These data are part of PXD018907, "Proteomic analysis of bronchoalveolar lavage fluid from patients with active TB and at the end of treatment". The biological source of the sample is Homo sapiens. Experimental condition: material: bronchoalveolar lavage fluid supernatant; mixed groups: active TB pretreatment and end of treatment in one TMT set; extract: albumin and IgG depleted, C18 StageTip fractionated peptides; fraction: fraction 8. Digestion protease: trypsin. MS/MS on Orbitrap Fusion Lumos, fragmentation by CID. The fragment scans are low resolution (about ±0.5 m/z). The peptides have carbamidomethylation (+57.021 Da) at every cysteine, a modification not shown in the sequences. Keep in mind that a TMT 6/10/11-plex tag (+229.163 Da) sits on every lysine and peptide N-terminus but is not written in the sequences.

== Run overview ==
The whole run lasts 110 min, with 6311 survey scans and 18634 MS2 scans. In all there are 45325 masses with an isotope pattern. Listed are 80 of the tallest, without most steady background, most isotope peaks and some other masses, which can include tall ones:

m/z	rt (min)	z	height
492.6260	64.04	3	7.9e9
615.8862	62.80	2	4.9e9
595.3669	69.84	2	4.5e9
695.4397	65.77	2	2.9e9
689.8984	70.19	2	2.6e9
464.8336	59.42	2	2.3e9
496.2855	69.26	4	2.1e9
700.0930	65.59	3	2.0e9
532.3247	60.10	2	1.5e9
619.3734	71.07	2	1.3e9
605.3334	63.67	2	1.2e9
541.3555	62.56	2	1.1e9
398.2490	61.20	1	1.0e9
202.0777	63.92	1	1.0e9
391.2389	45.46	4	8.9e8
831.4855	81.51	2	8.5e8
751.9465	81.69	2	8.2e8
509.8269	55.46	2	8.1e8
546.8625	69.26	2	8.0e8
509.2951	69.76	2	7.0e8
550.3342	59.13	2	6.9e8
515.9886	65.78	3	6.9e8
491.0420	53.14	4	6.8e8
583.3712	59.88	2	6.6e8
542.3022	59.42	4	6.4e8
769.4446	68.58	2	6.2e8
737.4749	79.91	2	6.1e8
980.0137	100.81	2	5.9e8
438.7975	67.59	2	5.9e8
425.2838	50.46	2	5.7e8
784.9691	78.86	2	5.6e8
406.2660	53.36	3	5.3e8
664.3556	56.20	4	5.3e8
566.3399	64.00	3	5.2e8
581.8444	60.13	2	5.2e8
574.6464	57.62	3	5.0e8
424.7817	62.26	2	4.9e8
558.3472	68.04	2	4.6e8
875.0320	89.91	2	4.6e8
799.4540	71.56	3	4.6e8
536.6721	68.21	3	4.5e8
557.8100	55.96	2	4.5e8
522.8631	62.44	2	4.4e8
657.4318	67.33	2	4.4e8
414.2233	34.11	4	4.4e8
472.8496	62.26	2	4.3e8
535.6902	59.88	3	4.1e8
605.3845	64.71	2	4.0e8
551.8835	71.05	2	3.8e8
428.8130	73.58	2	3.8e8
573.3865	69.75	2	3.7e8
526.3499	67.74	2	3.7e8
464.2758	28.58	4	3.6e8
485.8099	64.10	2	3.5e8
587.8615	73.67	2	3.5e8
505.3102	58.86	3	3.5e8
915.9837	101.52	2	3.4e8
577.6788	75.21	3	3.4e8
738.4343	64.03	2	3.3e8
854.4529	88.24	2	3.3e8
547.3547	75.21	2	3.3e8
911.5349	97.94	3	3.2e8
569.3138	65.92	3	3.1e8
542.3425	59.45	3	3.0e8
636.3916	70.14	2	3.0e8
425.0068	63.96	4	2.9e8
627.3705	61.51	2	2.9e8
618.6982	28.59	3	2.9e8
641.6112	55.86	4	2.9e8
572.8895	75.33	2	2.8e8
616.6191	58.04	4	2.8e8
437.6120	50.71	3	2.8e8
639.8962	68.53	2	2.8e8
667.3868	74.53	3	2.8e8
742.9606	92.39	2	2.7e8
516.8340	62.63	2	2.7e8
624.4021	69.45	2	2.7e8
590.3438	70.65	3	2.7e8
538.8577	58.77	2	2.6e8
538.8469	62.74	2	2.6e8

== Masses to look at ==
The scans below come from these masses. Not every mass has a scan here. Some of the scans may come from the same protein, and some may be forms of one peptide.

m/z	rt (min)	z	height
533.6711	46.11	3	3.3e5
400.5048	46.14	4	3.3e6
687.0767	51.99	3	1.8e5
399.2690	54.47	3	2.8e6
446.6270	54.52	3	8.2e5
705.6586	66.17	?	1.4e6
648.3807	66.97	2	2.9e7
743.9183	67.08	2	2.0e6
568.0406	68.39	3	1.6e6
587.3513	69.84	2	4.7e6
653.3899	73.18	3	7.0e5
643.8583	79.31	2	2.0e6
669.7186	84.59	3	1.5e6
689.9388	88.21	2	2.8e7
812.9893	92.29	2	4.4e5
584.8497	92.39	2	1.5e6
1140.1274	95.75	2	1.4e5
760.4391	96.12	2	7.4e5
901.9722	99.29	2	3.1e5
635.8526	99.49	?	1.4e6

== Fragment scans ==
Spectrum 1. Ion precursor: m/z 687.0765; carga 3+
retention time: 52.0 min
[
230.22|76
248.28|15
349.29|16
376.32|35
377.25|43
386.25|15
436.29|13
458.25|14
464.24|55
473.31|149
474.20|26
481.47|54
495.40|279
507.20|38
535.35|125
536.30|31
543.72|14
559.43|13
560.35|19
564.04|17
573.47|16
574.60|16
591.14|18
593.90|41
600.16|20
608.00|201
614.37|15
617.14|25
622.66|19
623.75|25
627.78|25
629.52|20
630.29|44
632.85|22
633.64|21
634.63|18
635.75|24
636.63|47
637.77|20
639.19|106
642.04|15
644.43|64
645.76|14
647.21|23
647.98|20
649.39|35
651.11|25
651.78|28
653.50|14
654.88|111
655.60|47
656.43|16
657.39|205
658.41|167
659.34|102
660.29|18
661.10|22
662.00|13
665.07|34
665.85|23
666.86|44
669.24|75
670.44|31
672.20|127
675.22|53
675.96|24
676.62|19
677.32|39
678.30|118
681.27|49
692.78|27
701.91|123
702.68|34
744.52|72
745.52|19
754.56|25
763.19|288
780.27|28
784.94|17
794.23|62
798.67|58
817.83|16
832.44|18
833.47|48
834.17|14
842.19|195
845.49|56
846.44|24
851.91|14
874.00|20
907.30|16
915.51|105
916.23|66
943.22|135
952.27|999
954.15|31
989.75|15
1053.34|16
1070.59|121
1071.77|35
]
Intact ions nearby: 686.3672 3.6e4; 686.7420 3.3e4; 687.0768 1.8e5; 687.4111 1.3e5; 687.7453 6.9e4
Peak identities:
y1: 376.32
b1: 377.25
b2: 464.24
y2: 473.31
y2 isotope: 474.20
b5^2: 495.40
b7^2: 608.00
y4: 657.39
b9^2: 701.91
y5: 744.52
y5 isotope: 745.52
y10^2: 763.19
y12^2: 842.19
y6: 845.49
y6 isotope: 846.44
y8: 1070.59
y8 isotope: 1071.77
Assignment: FSAPKPQTSPSPK
Reliability: 0.99

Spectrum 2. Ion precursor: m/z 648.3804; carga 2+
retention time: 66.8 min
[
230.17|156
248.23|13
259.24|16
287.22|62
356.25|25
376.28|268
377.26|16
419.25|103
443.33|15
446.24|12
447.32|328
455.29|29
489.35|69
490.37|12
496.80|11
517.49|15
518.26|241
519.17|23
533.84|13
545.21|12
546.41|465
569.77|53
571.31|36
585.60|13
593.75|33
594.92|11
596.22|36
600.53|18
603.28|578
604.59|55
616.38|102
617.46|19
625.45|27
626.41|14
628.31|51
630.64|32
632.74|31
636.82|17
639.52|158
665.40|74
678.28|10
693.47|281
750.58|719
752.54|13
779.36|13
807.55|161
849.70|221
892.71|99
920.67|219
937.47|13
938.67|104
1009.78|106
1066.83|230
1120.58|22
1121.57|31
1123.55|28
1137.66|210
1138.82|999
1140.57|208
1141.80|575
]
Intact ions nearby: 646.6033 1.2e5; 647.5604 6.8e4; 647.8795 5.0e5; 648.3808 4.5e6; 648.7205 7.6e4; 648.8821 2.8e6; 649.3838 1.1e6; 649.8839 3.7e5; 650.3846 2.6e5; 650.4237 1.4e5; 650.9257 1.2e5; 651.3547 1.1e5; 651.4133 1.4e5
Peak identities:
b1: 287.22
y1: 376.28
y1 isotope: 377.26
a2: 419.25
b2: 447.32
y2: 489.35
y2 isotope: 490.37
a3: 518.26
b3 or y3: 546.41
y4: 603.28
prec-H2O^2: 639.52
a4: 665.40
b4: 693.47
y5: 750.58
b6: 807.55
y6: 849.70
b7: 920.67
y7: 1009.78
Assignment: GCVFGGLK
Reliability: 0.99

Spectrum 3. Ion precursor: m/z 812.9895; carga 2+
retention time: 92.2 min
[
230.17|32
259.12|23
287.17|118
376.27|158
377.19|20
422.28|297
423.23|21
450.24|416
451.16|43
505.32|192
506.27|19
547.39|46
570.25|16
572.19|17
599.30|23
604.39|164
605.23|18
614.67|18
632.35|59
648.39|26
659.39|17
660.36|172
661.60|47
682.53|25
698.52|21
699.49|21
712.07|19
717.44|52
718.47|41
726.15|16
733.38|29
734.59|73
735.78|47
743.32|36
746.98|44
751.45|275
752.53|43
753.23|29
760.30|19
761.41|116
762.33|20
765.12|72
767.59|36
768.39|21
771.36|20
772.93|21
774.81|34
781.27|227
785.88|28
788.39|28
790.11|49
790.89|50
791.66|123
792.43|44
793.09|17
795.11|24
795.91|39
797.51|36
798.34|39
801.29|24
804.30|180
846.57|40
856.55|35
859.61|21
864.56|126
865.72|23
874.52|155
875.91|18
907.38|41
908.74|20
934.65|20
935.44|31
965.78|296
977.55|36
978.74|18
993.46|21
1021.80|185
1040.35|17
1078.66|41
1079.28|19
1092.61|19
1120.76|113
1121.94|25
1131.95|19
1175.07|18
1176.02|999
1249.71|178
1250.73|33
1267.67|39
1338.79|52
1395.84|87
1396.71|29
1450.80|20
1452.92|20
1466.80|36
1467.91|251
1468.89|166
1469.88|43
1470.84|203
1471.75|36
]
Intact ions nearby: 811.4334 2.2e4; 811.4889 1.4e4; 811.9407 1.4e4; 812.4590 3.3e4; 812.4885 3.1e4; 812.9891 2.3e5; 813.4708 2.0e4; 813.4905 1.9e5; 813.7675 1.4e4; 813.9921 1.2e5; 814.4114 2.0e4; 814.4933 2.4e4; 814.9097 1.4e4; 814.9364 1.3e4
Peak identities:
a1: 259.12
b1: 287.17
y1: 376.27
y1 isotope: 377.19
a2: 422.28
b2: 450.24
b2 isotope: 451.16
y2: 505.32
y2 isotope: 506.27
b3: 547.39
y3: 604.39
y3 isotope: 605.23
a4: 632.35
b4: 660.36
y4: 751.45
y4 isotope: 752.53
b5: 761.41
b5 isotope: 762.33
prec-H2O^2: 804.30
b6-H2O: 856.55
y5: 864.56
y5 isotope: 865.72
b6: 874.52
y6: 965.78
y7: 1078.66
b8: 1120.76
b8 isotope: 1121.94
b9: 1249.71
b9 isotope: 1250.73
y9: 1338.79
Assignment: GYPITLFVEK
Reliability: 0.99

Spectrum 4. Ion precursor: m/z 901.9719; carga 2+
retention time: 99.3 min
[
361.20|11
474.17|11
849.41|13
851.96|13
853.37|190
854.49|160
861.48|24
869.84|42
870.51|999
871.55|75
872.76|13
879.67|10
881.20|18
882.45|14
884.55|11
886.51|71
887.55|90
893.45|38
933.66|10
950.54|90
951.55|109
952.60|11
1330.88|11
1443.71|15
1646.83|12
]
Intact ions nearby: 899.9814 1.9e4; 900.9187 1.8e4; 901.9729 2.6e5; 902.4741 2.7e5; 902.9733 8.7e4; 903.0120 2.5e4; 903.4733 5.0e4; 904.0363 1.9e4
Peak identities:
b1: 361.20
b5 or y7: 853.37
y8 or b6: 950.54
Assignment: MLTYDPM(+15.99)LLFTGR
Reliability: 0.85

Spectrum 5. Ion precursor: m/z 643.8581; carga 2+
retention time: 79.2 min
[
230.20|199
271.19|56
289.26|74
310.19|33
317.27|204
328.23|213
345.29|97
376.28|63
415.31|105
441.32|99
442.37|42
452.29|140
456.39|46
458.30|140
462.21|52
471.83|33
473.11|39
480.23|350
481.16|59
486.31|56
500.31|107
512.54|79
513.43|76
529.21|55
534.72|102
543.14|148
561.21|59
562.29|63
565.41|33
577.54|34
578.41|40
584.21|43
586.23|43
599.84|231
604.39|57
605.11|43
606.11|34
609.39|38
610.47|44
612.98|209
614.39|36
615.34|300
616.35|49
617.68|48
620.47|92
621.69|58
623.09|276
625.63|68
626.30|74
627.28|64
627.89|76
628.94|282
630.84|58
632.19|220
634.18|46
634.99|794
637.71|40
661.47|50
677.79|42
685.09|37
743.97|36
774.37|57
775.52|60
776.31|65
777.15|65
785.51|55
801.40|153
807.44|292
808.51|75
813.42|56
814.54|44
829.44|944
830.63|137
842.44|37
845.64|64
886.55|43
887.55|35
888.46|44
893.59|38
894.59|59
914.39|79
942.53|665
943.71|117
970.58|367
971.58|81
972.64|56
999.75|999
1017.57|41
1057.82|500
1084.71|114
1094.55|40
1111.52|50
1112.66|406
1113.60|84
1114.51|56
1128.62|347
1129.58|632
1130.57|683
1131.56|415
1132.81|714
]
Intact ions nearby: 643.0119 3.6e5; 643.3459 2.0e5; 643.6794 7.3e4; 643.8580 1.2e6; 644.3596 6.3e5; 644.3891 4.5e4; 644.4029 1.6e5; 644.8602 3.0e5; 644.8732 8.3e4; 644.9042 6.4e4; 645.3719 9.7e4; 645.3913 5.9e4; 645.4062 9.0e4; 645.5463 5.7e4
Peak identities:
y2-NH3: 271.19
a1: 289.26
b1: 317.27
y3-NH3: 328.23
y3: 345.29
y4-NH3: 441.32
a2: 452.29
y4: 458.30
b2-H2O: 462.21
b2: 480.23
b2 isotope: 481.16
a3: 615.34
prec-H2O^2: 634.99
y6: 807.44
y6 isotope: 808.51
b4: 829.44
b4 isotope: 830.63
b5: 942.53
b5 isotope: 943.71
y7: 970.58
y7 isotope: 971.58
b7-H2O: 1094.55
b7: 1112.66
b7 isotope: 1113.60
Assignment: SYYWIGIR
Reliability: 0.98

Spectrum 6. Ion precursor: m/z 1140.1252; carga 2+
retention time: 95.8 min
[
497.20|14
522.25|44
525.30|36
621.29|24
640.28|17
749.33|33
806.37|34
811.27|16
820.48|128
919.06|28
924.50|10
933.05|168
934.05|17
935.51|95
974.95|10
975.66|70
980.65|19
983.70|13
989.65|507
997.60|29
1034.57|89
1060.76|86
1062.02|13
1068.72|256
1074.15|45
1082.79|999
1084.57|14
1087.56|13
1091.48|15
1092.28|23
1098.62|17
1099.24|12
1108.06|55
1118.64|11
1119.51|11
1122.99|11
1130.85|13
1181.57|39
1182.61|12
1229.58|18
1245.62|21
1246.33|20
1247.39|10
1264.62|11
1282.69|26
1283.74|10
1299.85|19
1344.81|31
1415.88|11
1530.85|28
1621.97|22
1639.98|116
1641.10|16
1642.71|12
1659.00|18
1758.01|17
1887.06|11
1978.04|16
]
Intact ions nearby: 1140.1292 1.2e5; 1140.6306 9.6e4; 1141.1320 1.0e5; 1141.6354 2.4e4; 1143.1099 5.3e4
Peak identities:
b2: 522.25
y4-H2O: 525.30
b3: 621.29
b4: 749.33
b5: 806.37
b10^2: 820.48
b12^2: 933.05
b6: 935.51
b13^2: 989.65
y6: 997.60
b7: 1034.57
b14^2: 1082.79
b8: 1181.57
b8 isotope: 1182.61
y8: 1245.62
b9-H2O: 1264.62
b9: 1282.69
b9 isotope: 1283.74
y9: 1344.81
y11: 1530.85
b10-H2O: 1621.97
b10: 1639.98
b10 isotope: 1641.10
Assignment: YEVQGEVFTKPQLWP
Reliability: 0.99

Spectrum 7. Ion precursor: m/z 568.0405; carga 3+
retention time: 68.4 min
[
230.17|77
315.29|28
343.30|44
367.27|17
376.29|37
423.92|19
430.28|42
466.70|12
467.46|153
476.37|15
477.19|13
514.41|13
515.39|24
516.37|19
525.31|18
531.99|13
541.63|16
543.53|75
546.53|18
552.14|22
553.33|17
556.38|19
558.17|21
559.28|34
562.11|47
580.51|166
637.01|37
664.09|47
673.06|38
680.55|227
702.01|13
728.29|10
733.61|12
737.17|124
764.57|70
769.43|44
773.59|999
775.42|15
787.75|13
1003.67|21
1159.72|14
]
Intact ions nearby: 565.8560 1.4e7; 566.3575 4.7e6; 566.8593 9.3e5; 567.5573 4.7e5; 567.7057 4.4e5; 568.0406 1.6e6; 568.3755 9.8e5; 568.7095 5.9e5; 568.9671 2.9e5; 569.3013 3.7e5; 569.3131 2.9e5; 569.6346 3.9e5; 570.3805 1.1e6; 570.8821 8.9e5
Peak identities:
y1: 376.29
b2: 430.28
y4^2: 467.46
a3: 515.39
b3: 543.53
prec-H2O^3: 562.11
y6^2: 580.51
y7^2: 637.01
b8^2: 664.09
b5: 769.43
y6: 1159.72
Assignment: VTLPESKLK
Reliability: 0.95

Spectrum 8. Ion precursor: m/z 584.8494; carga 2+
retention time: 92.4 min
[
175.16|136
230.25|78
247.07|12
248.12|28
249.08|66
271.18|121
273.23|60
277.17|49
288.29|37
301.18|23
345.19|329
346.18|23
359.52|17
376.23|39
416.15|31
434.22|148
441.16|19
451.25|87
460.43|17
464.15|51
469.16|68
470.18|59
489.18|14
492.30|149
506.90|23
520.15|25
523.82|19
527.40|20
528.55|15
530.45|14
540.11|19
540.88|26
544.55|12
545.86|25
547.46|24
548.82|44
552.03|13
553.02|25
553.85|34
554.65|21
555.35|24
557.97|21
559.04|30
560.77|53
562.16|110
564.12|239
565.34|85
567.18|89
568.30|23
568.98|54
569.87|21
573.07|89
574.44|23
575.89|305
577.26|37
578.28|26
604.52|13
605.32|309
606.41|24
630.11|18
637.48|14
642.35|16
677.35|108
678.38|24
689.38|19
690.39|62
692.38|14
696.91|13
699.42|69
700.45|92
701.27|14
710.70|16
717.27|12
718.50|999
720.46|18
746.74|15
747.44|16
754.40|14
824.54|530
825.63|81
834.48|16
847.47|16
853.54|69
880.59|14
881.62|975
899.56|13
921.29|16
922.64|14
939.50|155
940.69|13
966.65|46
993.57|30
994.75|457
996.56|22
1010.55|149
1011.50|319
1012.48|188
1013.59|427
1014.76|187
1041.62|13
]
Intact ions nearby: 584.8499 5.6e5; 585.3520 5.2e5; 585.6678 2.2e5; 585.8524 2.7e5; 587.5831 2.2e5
Peak identities:
y1: 175.16
y2-NH3: 271.18
y2: 288.29
b1: 345.19
y3-NH3: 434.22
y3: 451.25
b2: 492.30
prec-H2O^2: 575.89
b3: 605.32
b3 isotope: 606.41
y5: 677.35
y5 isotope: 678.38
b4-H2O: 700.45
b4-H2O isotope: 701.27
b4: 718.50
y6: 824.54
y6 isotope: 825.63
a5: 853.54
b5: 881.62
a6: 966.65
b6: 994.75
Assignment: DFLLYLR
Reliability: 0.99

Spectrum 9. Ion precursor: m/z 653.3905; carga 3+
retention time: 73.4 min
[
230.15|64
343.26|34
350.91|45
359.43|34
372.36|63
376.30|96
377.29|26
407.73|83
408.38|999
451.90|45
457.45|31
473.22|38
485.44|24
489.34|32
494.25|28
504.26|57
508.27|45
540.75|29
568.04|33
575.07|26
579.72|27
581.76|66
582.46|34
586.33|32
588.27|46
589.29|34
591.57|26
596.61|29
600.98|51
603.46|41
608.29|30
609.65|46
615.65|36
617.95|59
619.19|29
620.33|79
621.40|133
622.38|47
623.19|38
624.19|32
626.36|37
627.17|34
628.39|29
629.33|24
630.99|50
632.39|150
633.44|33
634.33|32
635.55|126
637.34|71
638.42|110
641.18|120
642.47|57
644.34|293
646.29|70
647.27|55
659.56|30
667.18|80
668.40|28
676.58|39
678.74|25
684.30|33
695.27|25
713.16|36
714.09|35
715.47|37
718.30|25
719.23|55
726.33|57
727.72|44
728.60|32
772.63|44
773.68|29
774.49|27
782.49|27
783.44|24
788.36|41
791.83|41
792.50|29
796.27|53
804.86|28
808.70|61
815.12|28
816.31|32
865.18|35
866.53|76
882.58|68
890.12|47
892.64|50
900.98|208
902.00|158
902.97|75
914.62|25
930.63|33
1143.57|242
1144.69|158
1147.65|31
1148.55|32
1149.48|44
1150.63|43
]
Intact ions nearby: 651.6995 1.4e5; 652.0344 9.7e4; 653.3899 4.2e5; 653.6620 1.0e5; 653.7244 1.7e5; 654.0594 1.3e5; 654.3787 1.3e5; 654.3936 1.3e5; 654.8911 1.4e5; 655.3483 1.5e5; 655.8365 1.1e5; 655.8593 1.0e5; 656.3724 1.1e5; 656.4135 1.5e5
Peak identities:
b1: 343.26
y1: 376.30
y1 isotope: 377.29
b3^2: 408.38
y2: 504.26
y7: 1143.57
y7 isotope: 1144.69
Assignment: LKN(+0.98)SLFEYQK
Reliability: 0.98

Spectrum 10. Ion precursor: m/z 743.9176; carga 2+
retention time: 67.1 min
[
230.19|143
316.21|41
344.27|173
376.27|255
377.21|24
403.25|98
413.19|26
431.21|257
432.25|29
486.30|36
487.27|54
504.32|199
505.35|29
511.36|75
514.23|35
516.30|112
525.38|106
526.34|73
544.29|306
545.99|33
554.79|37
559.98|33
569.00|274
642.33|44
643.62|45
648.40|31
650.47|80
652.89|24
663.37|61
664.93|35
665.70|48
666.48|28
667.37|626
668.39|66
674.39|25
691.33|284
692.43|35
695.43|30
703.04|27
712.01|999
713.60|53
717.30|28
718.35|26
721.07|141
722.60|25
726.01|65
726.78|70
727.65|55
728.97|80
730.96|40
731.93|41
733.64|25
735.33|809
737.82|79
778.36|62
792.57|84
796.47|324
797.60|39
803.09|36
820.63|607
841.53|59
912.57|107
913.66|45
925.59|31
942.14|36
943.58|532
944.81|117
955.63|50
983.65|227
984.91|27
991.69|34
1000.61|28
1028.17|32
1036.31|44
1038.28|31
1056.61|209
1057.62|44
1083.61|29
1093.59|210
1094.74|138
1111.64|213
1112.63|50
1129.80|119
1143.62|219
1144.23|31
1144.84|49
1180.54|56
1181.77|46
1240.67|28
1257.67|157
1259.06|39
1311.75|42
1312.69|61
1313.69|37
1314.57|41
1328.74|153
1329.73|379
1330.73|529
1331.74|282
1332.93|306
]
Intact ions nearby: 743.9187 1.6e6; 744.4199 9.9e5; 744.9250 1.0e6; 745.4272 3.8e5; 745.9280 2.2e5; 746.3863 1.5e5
Against scan 9, the neutral mass is about 471.33 Da lighter. The peaks in common include scan 9's y1, y2 and y7.
Peak identities:
a1: 316.21
b1: 344.27
y1: 376.27
y1 isotope: 377.21
a2: 403.25
b2-H2O: 413.19
b2: 431.21
b2 isotope: 432.25
y2-H2O: 486.30
y2-NH3: 487.27
y2: 504.32
y2 isotope: 505.35
a3: 516.30
b3: 544.29
y3-NH3: 650.47
a4: 663.37
y3: 667.37
y3 isotope: 668.39
b4-NH3: 674.39
b4: 691.33
b4 isotope: 692.43
prec-H2O^2: 735.33
y4-H2O: 778.36
y4: 796.47
y4 isotope: 797.60
b5: 820.63
y5-H2O: 925.59
y5: 943.58
b6: 983.65
y6: 1056.61
y6 isotope: 1057.62
a7: 1083.61
b7-H2O: 1093.59
b7-H2O isotope: 1094.74
b7: 1111.64
b7 isotope: 1112.63
y7: 1143.62
Assignment: NSLFEYQK
Reliability: 0.99

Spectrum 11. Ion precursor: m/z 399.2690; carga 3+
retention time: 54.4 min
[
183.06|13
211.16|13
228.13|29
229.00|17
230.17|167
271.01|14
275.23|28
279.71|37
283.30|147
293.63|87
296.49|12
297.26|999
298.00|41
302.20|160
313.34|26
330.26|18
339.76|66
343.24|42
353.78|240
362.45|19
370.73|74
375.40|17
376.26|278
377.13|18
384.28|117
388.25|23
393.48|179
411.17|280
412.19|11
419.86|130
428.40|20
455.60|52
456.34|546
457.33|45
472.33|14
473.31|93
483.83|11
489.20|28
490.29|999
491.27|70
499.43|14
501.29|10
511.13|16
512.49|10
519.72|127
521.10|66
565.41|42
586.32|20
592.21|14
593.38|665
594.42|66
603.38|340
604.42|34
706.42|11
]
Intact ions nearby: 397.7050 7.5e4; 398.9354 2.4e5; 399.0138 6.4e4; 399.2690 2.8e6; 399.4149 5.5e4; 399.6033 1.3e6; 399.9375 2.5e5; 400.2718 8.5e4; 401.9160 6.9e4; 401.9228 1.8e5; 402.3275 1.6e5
Peak identities:
b4^2: 298.00
y3^2: 302.20
prec-H2O^3: 393.48
y5^2: 419.86
y2: 489.20
Assignment: AGVHIKL
Reliability: 0.80

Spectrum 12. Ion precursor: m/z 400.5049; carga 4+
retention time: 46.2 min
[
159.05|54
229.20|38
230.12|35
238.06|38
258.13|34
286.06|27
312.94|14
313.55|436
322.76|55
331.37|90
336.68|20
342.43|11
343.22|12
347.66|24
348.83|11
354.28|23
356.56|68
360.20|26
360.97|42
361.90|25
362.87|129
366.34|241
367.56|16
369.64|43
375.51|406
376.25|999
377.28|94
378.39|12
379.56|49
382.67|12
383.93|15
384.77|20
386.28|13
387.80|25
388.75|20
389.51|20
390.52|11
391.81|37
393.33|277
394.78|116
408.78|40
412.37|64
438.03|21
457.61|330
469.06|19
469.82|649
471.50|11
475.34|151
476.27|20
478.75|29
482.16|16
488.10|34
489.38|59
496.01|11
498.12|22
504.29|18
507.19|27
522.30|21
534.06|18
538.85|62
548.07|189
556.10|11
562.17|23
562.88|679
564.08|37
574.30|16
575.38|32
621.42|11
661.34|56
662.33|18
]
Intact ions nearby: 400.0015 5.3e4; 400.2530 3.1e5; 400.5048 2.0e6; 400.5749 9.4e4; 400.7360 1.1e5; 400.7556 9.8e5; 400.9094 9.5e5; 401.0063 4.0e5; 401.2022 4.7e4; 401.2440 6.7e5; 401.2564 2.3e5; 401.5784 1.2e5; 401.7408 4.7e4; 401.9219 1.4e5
Peak identities:
imm. W: 159.05
b4^3: 313.55
y3^2: 331.37
b2^2: 362.87
b5^3: 375.51
y1: 376.25
y1 isotope: 377.28
b4^2: 469.82
y2: 475.34
y2 isotope: 476.27
b5^2: 562.88
y3: 661.34
y3 isotope: 662.33
Assignment: KHVDWVK
Reliability: 0.99

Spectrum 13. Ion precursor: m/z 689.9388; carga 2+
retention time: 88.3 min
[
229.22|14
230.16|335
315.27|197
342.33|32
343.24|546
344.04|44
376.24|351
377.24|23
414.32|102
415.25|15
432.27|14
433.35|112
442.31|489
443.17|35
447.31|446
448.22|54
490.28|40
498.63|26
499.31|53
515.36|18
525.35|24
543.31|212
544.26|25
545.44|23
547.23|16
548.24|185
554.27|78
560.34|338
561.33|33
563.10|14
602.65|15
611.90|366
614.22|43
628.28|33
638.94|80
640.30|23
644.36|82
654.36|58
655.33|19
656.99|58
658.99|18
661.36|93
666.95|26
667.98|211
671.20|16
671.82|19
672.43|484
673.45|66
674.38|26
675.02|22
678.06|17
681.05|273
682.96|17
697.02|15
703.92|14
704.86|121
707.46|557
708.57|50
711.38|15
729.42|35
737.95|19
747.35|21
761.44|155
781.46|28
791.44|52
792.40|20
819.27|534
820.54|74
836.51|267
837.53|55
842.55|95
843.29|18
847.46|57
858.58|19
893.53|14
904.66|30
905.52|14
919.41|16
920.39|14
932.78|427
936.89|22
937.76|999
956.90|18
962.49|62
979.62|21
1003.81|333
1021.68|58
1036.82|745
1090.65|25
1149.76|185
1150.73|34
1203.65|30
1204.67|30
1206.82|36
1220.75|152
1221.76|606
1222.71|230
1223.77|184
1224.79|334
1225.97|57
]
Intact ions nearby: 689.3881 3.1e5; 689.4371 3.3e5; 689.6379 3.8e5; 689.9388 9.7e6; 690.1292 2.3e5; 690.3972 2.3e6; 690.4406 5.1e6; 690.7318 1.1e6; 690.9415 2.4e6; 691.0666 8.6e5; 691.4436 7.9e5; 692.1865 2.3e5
Peak identities:
a1: 315.27
b1: 343.24
y1: 376.24
y1 isotope: 377.24
a2: 414.32
b2: 442.31
b2 isotope: 443.17
y2: 447.31
y2 isotope: 448.22
b3-H2O: 525.35
b3: 543.31
b3 isotope: 544.26
y3: 560.34
y3 isotope: 561.33
a4: 644.36
b4-H2O: 654.36
b4-H2O isotope: 655.33
b4: 672.43
b4 isotope: 673.45
prec-H2O^2: 681.05
y4: 707.46
y4 isotope: 708.57
a5: 791.44
y5: 836.51
y5 isotope: 837.53
y7: 1036.82
Assignment: LVTEFLAK
Reliability: 0.99

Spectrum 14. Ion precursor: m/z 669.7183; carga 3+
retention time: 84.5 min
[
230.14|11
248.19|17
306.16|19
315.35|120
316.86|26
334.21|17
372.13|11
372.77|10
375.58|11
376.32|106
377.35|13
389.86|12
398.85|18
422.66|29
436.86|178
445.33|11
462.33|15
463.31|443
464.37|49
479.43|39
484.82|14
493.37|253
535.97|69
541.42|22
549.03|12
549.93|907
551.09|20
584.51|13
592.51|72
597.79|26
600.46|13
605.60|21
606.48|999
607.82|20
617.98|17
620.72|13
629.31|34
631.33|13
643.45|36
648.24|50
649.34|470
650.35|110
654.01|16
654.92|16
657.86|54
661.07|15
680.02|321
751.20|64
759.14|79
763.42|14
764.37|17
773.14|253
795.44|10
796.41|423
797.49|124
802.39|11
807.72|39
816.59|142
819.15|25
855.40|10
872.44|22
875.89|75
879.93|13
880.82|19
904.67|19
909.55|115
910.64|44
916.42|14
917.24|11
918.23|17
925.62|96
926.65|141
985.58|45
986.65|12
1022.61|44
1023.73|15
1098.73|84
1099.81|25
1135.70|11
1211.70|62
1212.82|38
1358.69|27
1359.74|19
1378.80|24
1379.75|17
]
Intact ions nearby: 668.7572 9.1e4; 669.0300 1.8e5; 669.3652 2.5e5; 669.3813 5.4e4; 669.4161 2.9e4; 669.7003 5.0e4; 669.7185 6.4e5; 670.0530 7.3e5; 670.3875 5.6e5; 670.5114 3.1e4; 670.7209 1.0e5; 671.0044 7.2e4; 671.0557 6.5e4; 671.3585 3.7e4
Peak identities:
b3^2: 315.35
y1: 376.32
y1 isotope: 377.35
b5^2: 436.86
y2: 463.31
y2 isotope: 464.37
b6^2: 493.37
b7^2: 549.93
b8^2: 606.48
b3: 629.31
y3: 649.34
y3 isotope: 650.35
b9^2: 680.02
b10^2: 773.14
y4: 796.41
y4 isotope: 797.49
b11^2: 816.59
b5: 872.44
y5: 909.55
y5 isotope: 910.64
b6: 985.58
b6 isotope: 986.65
y6: 1022.61
y6 isotope: 1023.73
b7: 1098.73
b7 isotope: 1099.81
y7: 1135.70
b8: 1211.70
b8 isotope: 1212.82
b9: 1358.69
b9 isotope: 1359.74
y9: 1378.80
y9 isotope: 1379.75
Assignment: RQDNEILIFWSK
Reliability: 0.99

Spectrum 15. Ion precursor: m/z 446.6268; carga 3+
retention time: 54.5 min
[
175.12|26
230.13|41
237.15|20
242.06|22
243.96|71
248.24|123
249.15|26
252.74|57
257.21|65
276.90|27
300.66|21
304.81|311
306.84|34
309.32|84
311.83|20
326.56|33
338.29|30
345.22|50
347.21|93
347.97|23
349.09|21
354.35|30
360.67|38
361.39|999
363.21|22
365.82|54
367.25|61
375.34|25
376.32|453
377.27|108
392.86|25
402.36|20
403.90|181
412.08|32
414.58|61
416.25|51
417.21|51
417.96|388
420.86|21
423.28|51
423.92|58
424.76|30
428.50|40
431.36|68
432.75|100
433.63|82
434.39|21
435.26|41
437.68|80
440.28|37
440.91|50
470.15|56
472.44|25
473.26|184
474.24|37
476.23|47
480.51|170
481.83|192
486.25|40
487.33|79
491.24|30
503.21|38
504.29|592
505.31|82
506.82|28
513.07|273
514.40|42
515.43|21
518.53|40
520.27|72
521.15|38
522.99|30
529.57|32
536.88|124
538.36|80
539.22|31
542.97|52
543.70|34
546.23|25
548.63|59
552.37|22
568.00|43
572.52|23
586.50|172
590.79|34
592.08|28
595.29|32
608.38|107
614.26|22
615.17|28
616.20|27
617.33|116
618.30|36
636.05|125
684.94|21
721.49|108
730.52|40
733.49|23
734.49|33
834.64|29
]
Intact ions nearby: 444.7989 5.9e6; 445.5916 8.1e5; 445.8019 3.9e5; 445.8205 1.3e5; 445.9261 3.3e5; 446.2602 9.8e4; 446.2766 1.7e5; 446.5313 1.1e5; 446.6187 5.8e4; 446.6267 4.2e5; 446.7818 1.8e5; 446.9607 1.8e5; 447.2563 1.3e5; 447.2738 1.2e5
Peak identities:
b3^2: 304.81
y3^2: 309.32
b4^2: 361.39
b1: 367.25
y1: 376.32
y1 isotope: 377.27
b5^2: 417.96
b6-NH3^2 or b6-H2O^2: 473.26
b6^2: 481.83
y2: 504.29
y2 isotope: 505.31
b3: 608.38
y3: 617.33
y3 isotope: 618.30
b4: 721.49
y4: 730.52
b5: 834.64
Assignment: HIQLLQK
Reliability: 0.98

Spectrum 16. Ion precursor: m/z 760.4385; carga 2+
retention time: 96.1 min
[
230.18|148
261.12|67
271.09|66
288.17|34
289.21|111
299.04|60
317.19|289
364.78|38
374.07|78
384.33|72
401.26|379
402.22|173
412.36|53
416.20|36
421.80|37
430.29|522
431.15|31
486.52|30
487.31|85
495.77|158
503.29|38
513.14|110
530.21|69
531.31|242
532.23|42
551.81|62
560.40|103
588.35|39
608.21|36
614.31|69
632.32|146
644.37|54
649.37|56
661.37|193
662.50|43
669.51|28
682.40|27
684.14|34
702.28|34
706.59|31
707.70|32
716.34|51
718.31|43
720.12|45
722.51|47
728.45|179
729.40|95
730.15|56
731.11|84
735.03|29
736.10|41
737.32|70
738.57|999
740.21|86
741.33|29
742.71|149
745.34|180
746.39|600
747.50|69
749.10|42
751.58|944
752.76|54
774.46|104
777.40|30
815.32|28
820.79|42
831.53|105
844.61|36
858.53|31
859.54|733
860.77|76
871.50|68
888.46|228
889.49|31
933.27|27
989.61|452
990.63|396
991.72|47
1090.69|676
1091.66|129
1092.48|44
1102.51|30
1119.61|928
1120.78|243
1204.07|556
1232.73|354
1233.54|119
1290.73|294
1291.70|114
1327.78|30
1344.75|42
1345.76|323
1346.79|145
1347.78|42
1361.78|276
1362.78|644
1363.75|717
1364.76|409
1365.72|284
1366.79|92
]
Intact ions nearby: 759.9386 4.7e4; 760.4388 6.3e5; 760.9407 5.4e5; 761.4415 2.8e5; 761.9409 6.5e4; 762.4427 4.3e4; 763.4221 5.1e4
Peak identities:
y2-NH3: 271.09
y2: 288.17
a1: 289.21
b1: 317.19
y3-NH3: 384.33
y3: 401.26
b2-H2O: 412.36
b2: 430.29
b2 isotope: 431.15
y8^2: 495.77
a3: 503.29
y4: 530.21
b3: 531.31
b3 isotope: 532.23
b4-H2O: 614.31
b4: 632.32
y5-NH3: 644.37
y5: 661.37
y5 isotope: 662.50
b5-H2O: 728.45
b5: 746.39
b5 isotope: 747.50
prec-H2O^2: 751.58
y6: 774.46
a6: 831.53
b6: 859.54
y7-NH3: 871.50
y7: 888.46
y7 isotope: 889.49
y8: 989.61
y9: 1090.69
y9 isotope: 1091.66
b8-NH3: 1102.51
b8: 1119.61
b8 isotope: 1120.78
b9: 1232.73
b9 isotope: 1233.54
b10-H2O: 1327.78
b10: 1345.76
b10 isotope: 1346.79
Assignment: SLTTNIMEILR
Reliability: 0.99

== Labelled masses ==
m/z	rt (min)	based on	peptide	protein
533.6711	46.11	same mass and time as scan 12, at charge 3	KHVDWVK	CAP1
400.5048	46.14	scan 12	KHVDWVK	CAP1
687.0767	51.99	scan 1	FSAPKPQTSPSPK	CAP1
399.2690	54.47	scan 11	AGVHIKL (uncertain)	CKB (or a close relative), if the peptide is right
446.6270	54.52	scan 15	HIQLLQK	FGA
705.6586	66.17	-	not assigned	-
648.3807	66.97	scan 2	GCVFGGLK	ADH7
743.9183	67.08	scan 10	NSLFEYQK	FGA
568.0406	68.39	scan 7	VTLPESKLK	CD101
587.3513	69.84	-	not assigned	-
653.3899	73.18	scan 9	LKN(+0.98)SLFEYQK	FGA
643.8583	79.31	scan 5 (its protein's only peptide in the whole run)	SYYWIGIR	SELL (or a close relative) (rests on one peptide)
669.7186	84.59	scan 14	RQDNEILIFWSK	CRP
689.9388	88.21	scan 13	LVTEFLAK	ADH7
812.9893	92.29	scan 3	GYPITLFVEK	HSP90AA1 (or a close relative)
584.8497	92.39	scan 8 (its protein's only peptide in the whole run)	DFLLYLR	B3GNT2 (rests on one peptide)
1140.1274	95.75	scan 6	YEVQGEVFTKPQLWP	CRP
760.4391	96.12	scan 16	SLTTNIMEILR	FGA
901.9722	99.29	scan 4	MLTYDPM(+15.99)LLFTGR	ADH7
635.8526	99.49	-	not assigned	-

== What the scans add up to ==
- Scans 1 and 12: 2 peptides of Adenylyl cyclase-associated protein 1 (CAP1, Q01518). These scans cover residues 178-184 and 300-312 of its 475 residues.
- Scans 2, 4 and 13: 3 peptides of All-trans-retinol dehydrogenase [NAD(+)] ADH7 (ADH7, P40394). These scans cover residues 312-324, 328-335 and 343-350 of its 386 residues.
- Scans 6 and 14: 2 peptides of C-reactive protein (CRP, P02741). These scans cover residues 76-87 and 210-224 of its 224 residues.
- Scans 9, 10, 15 and 16: 4 peptides of Fibrinogen alpha chain (FGA, P02671). These scans cover residues 88-97, 104-114 and 151-157 of its 866 residues.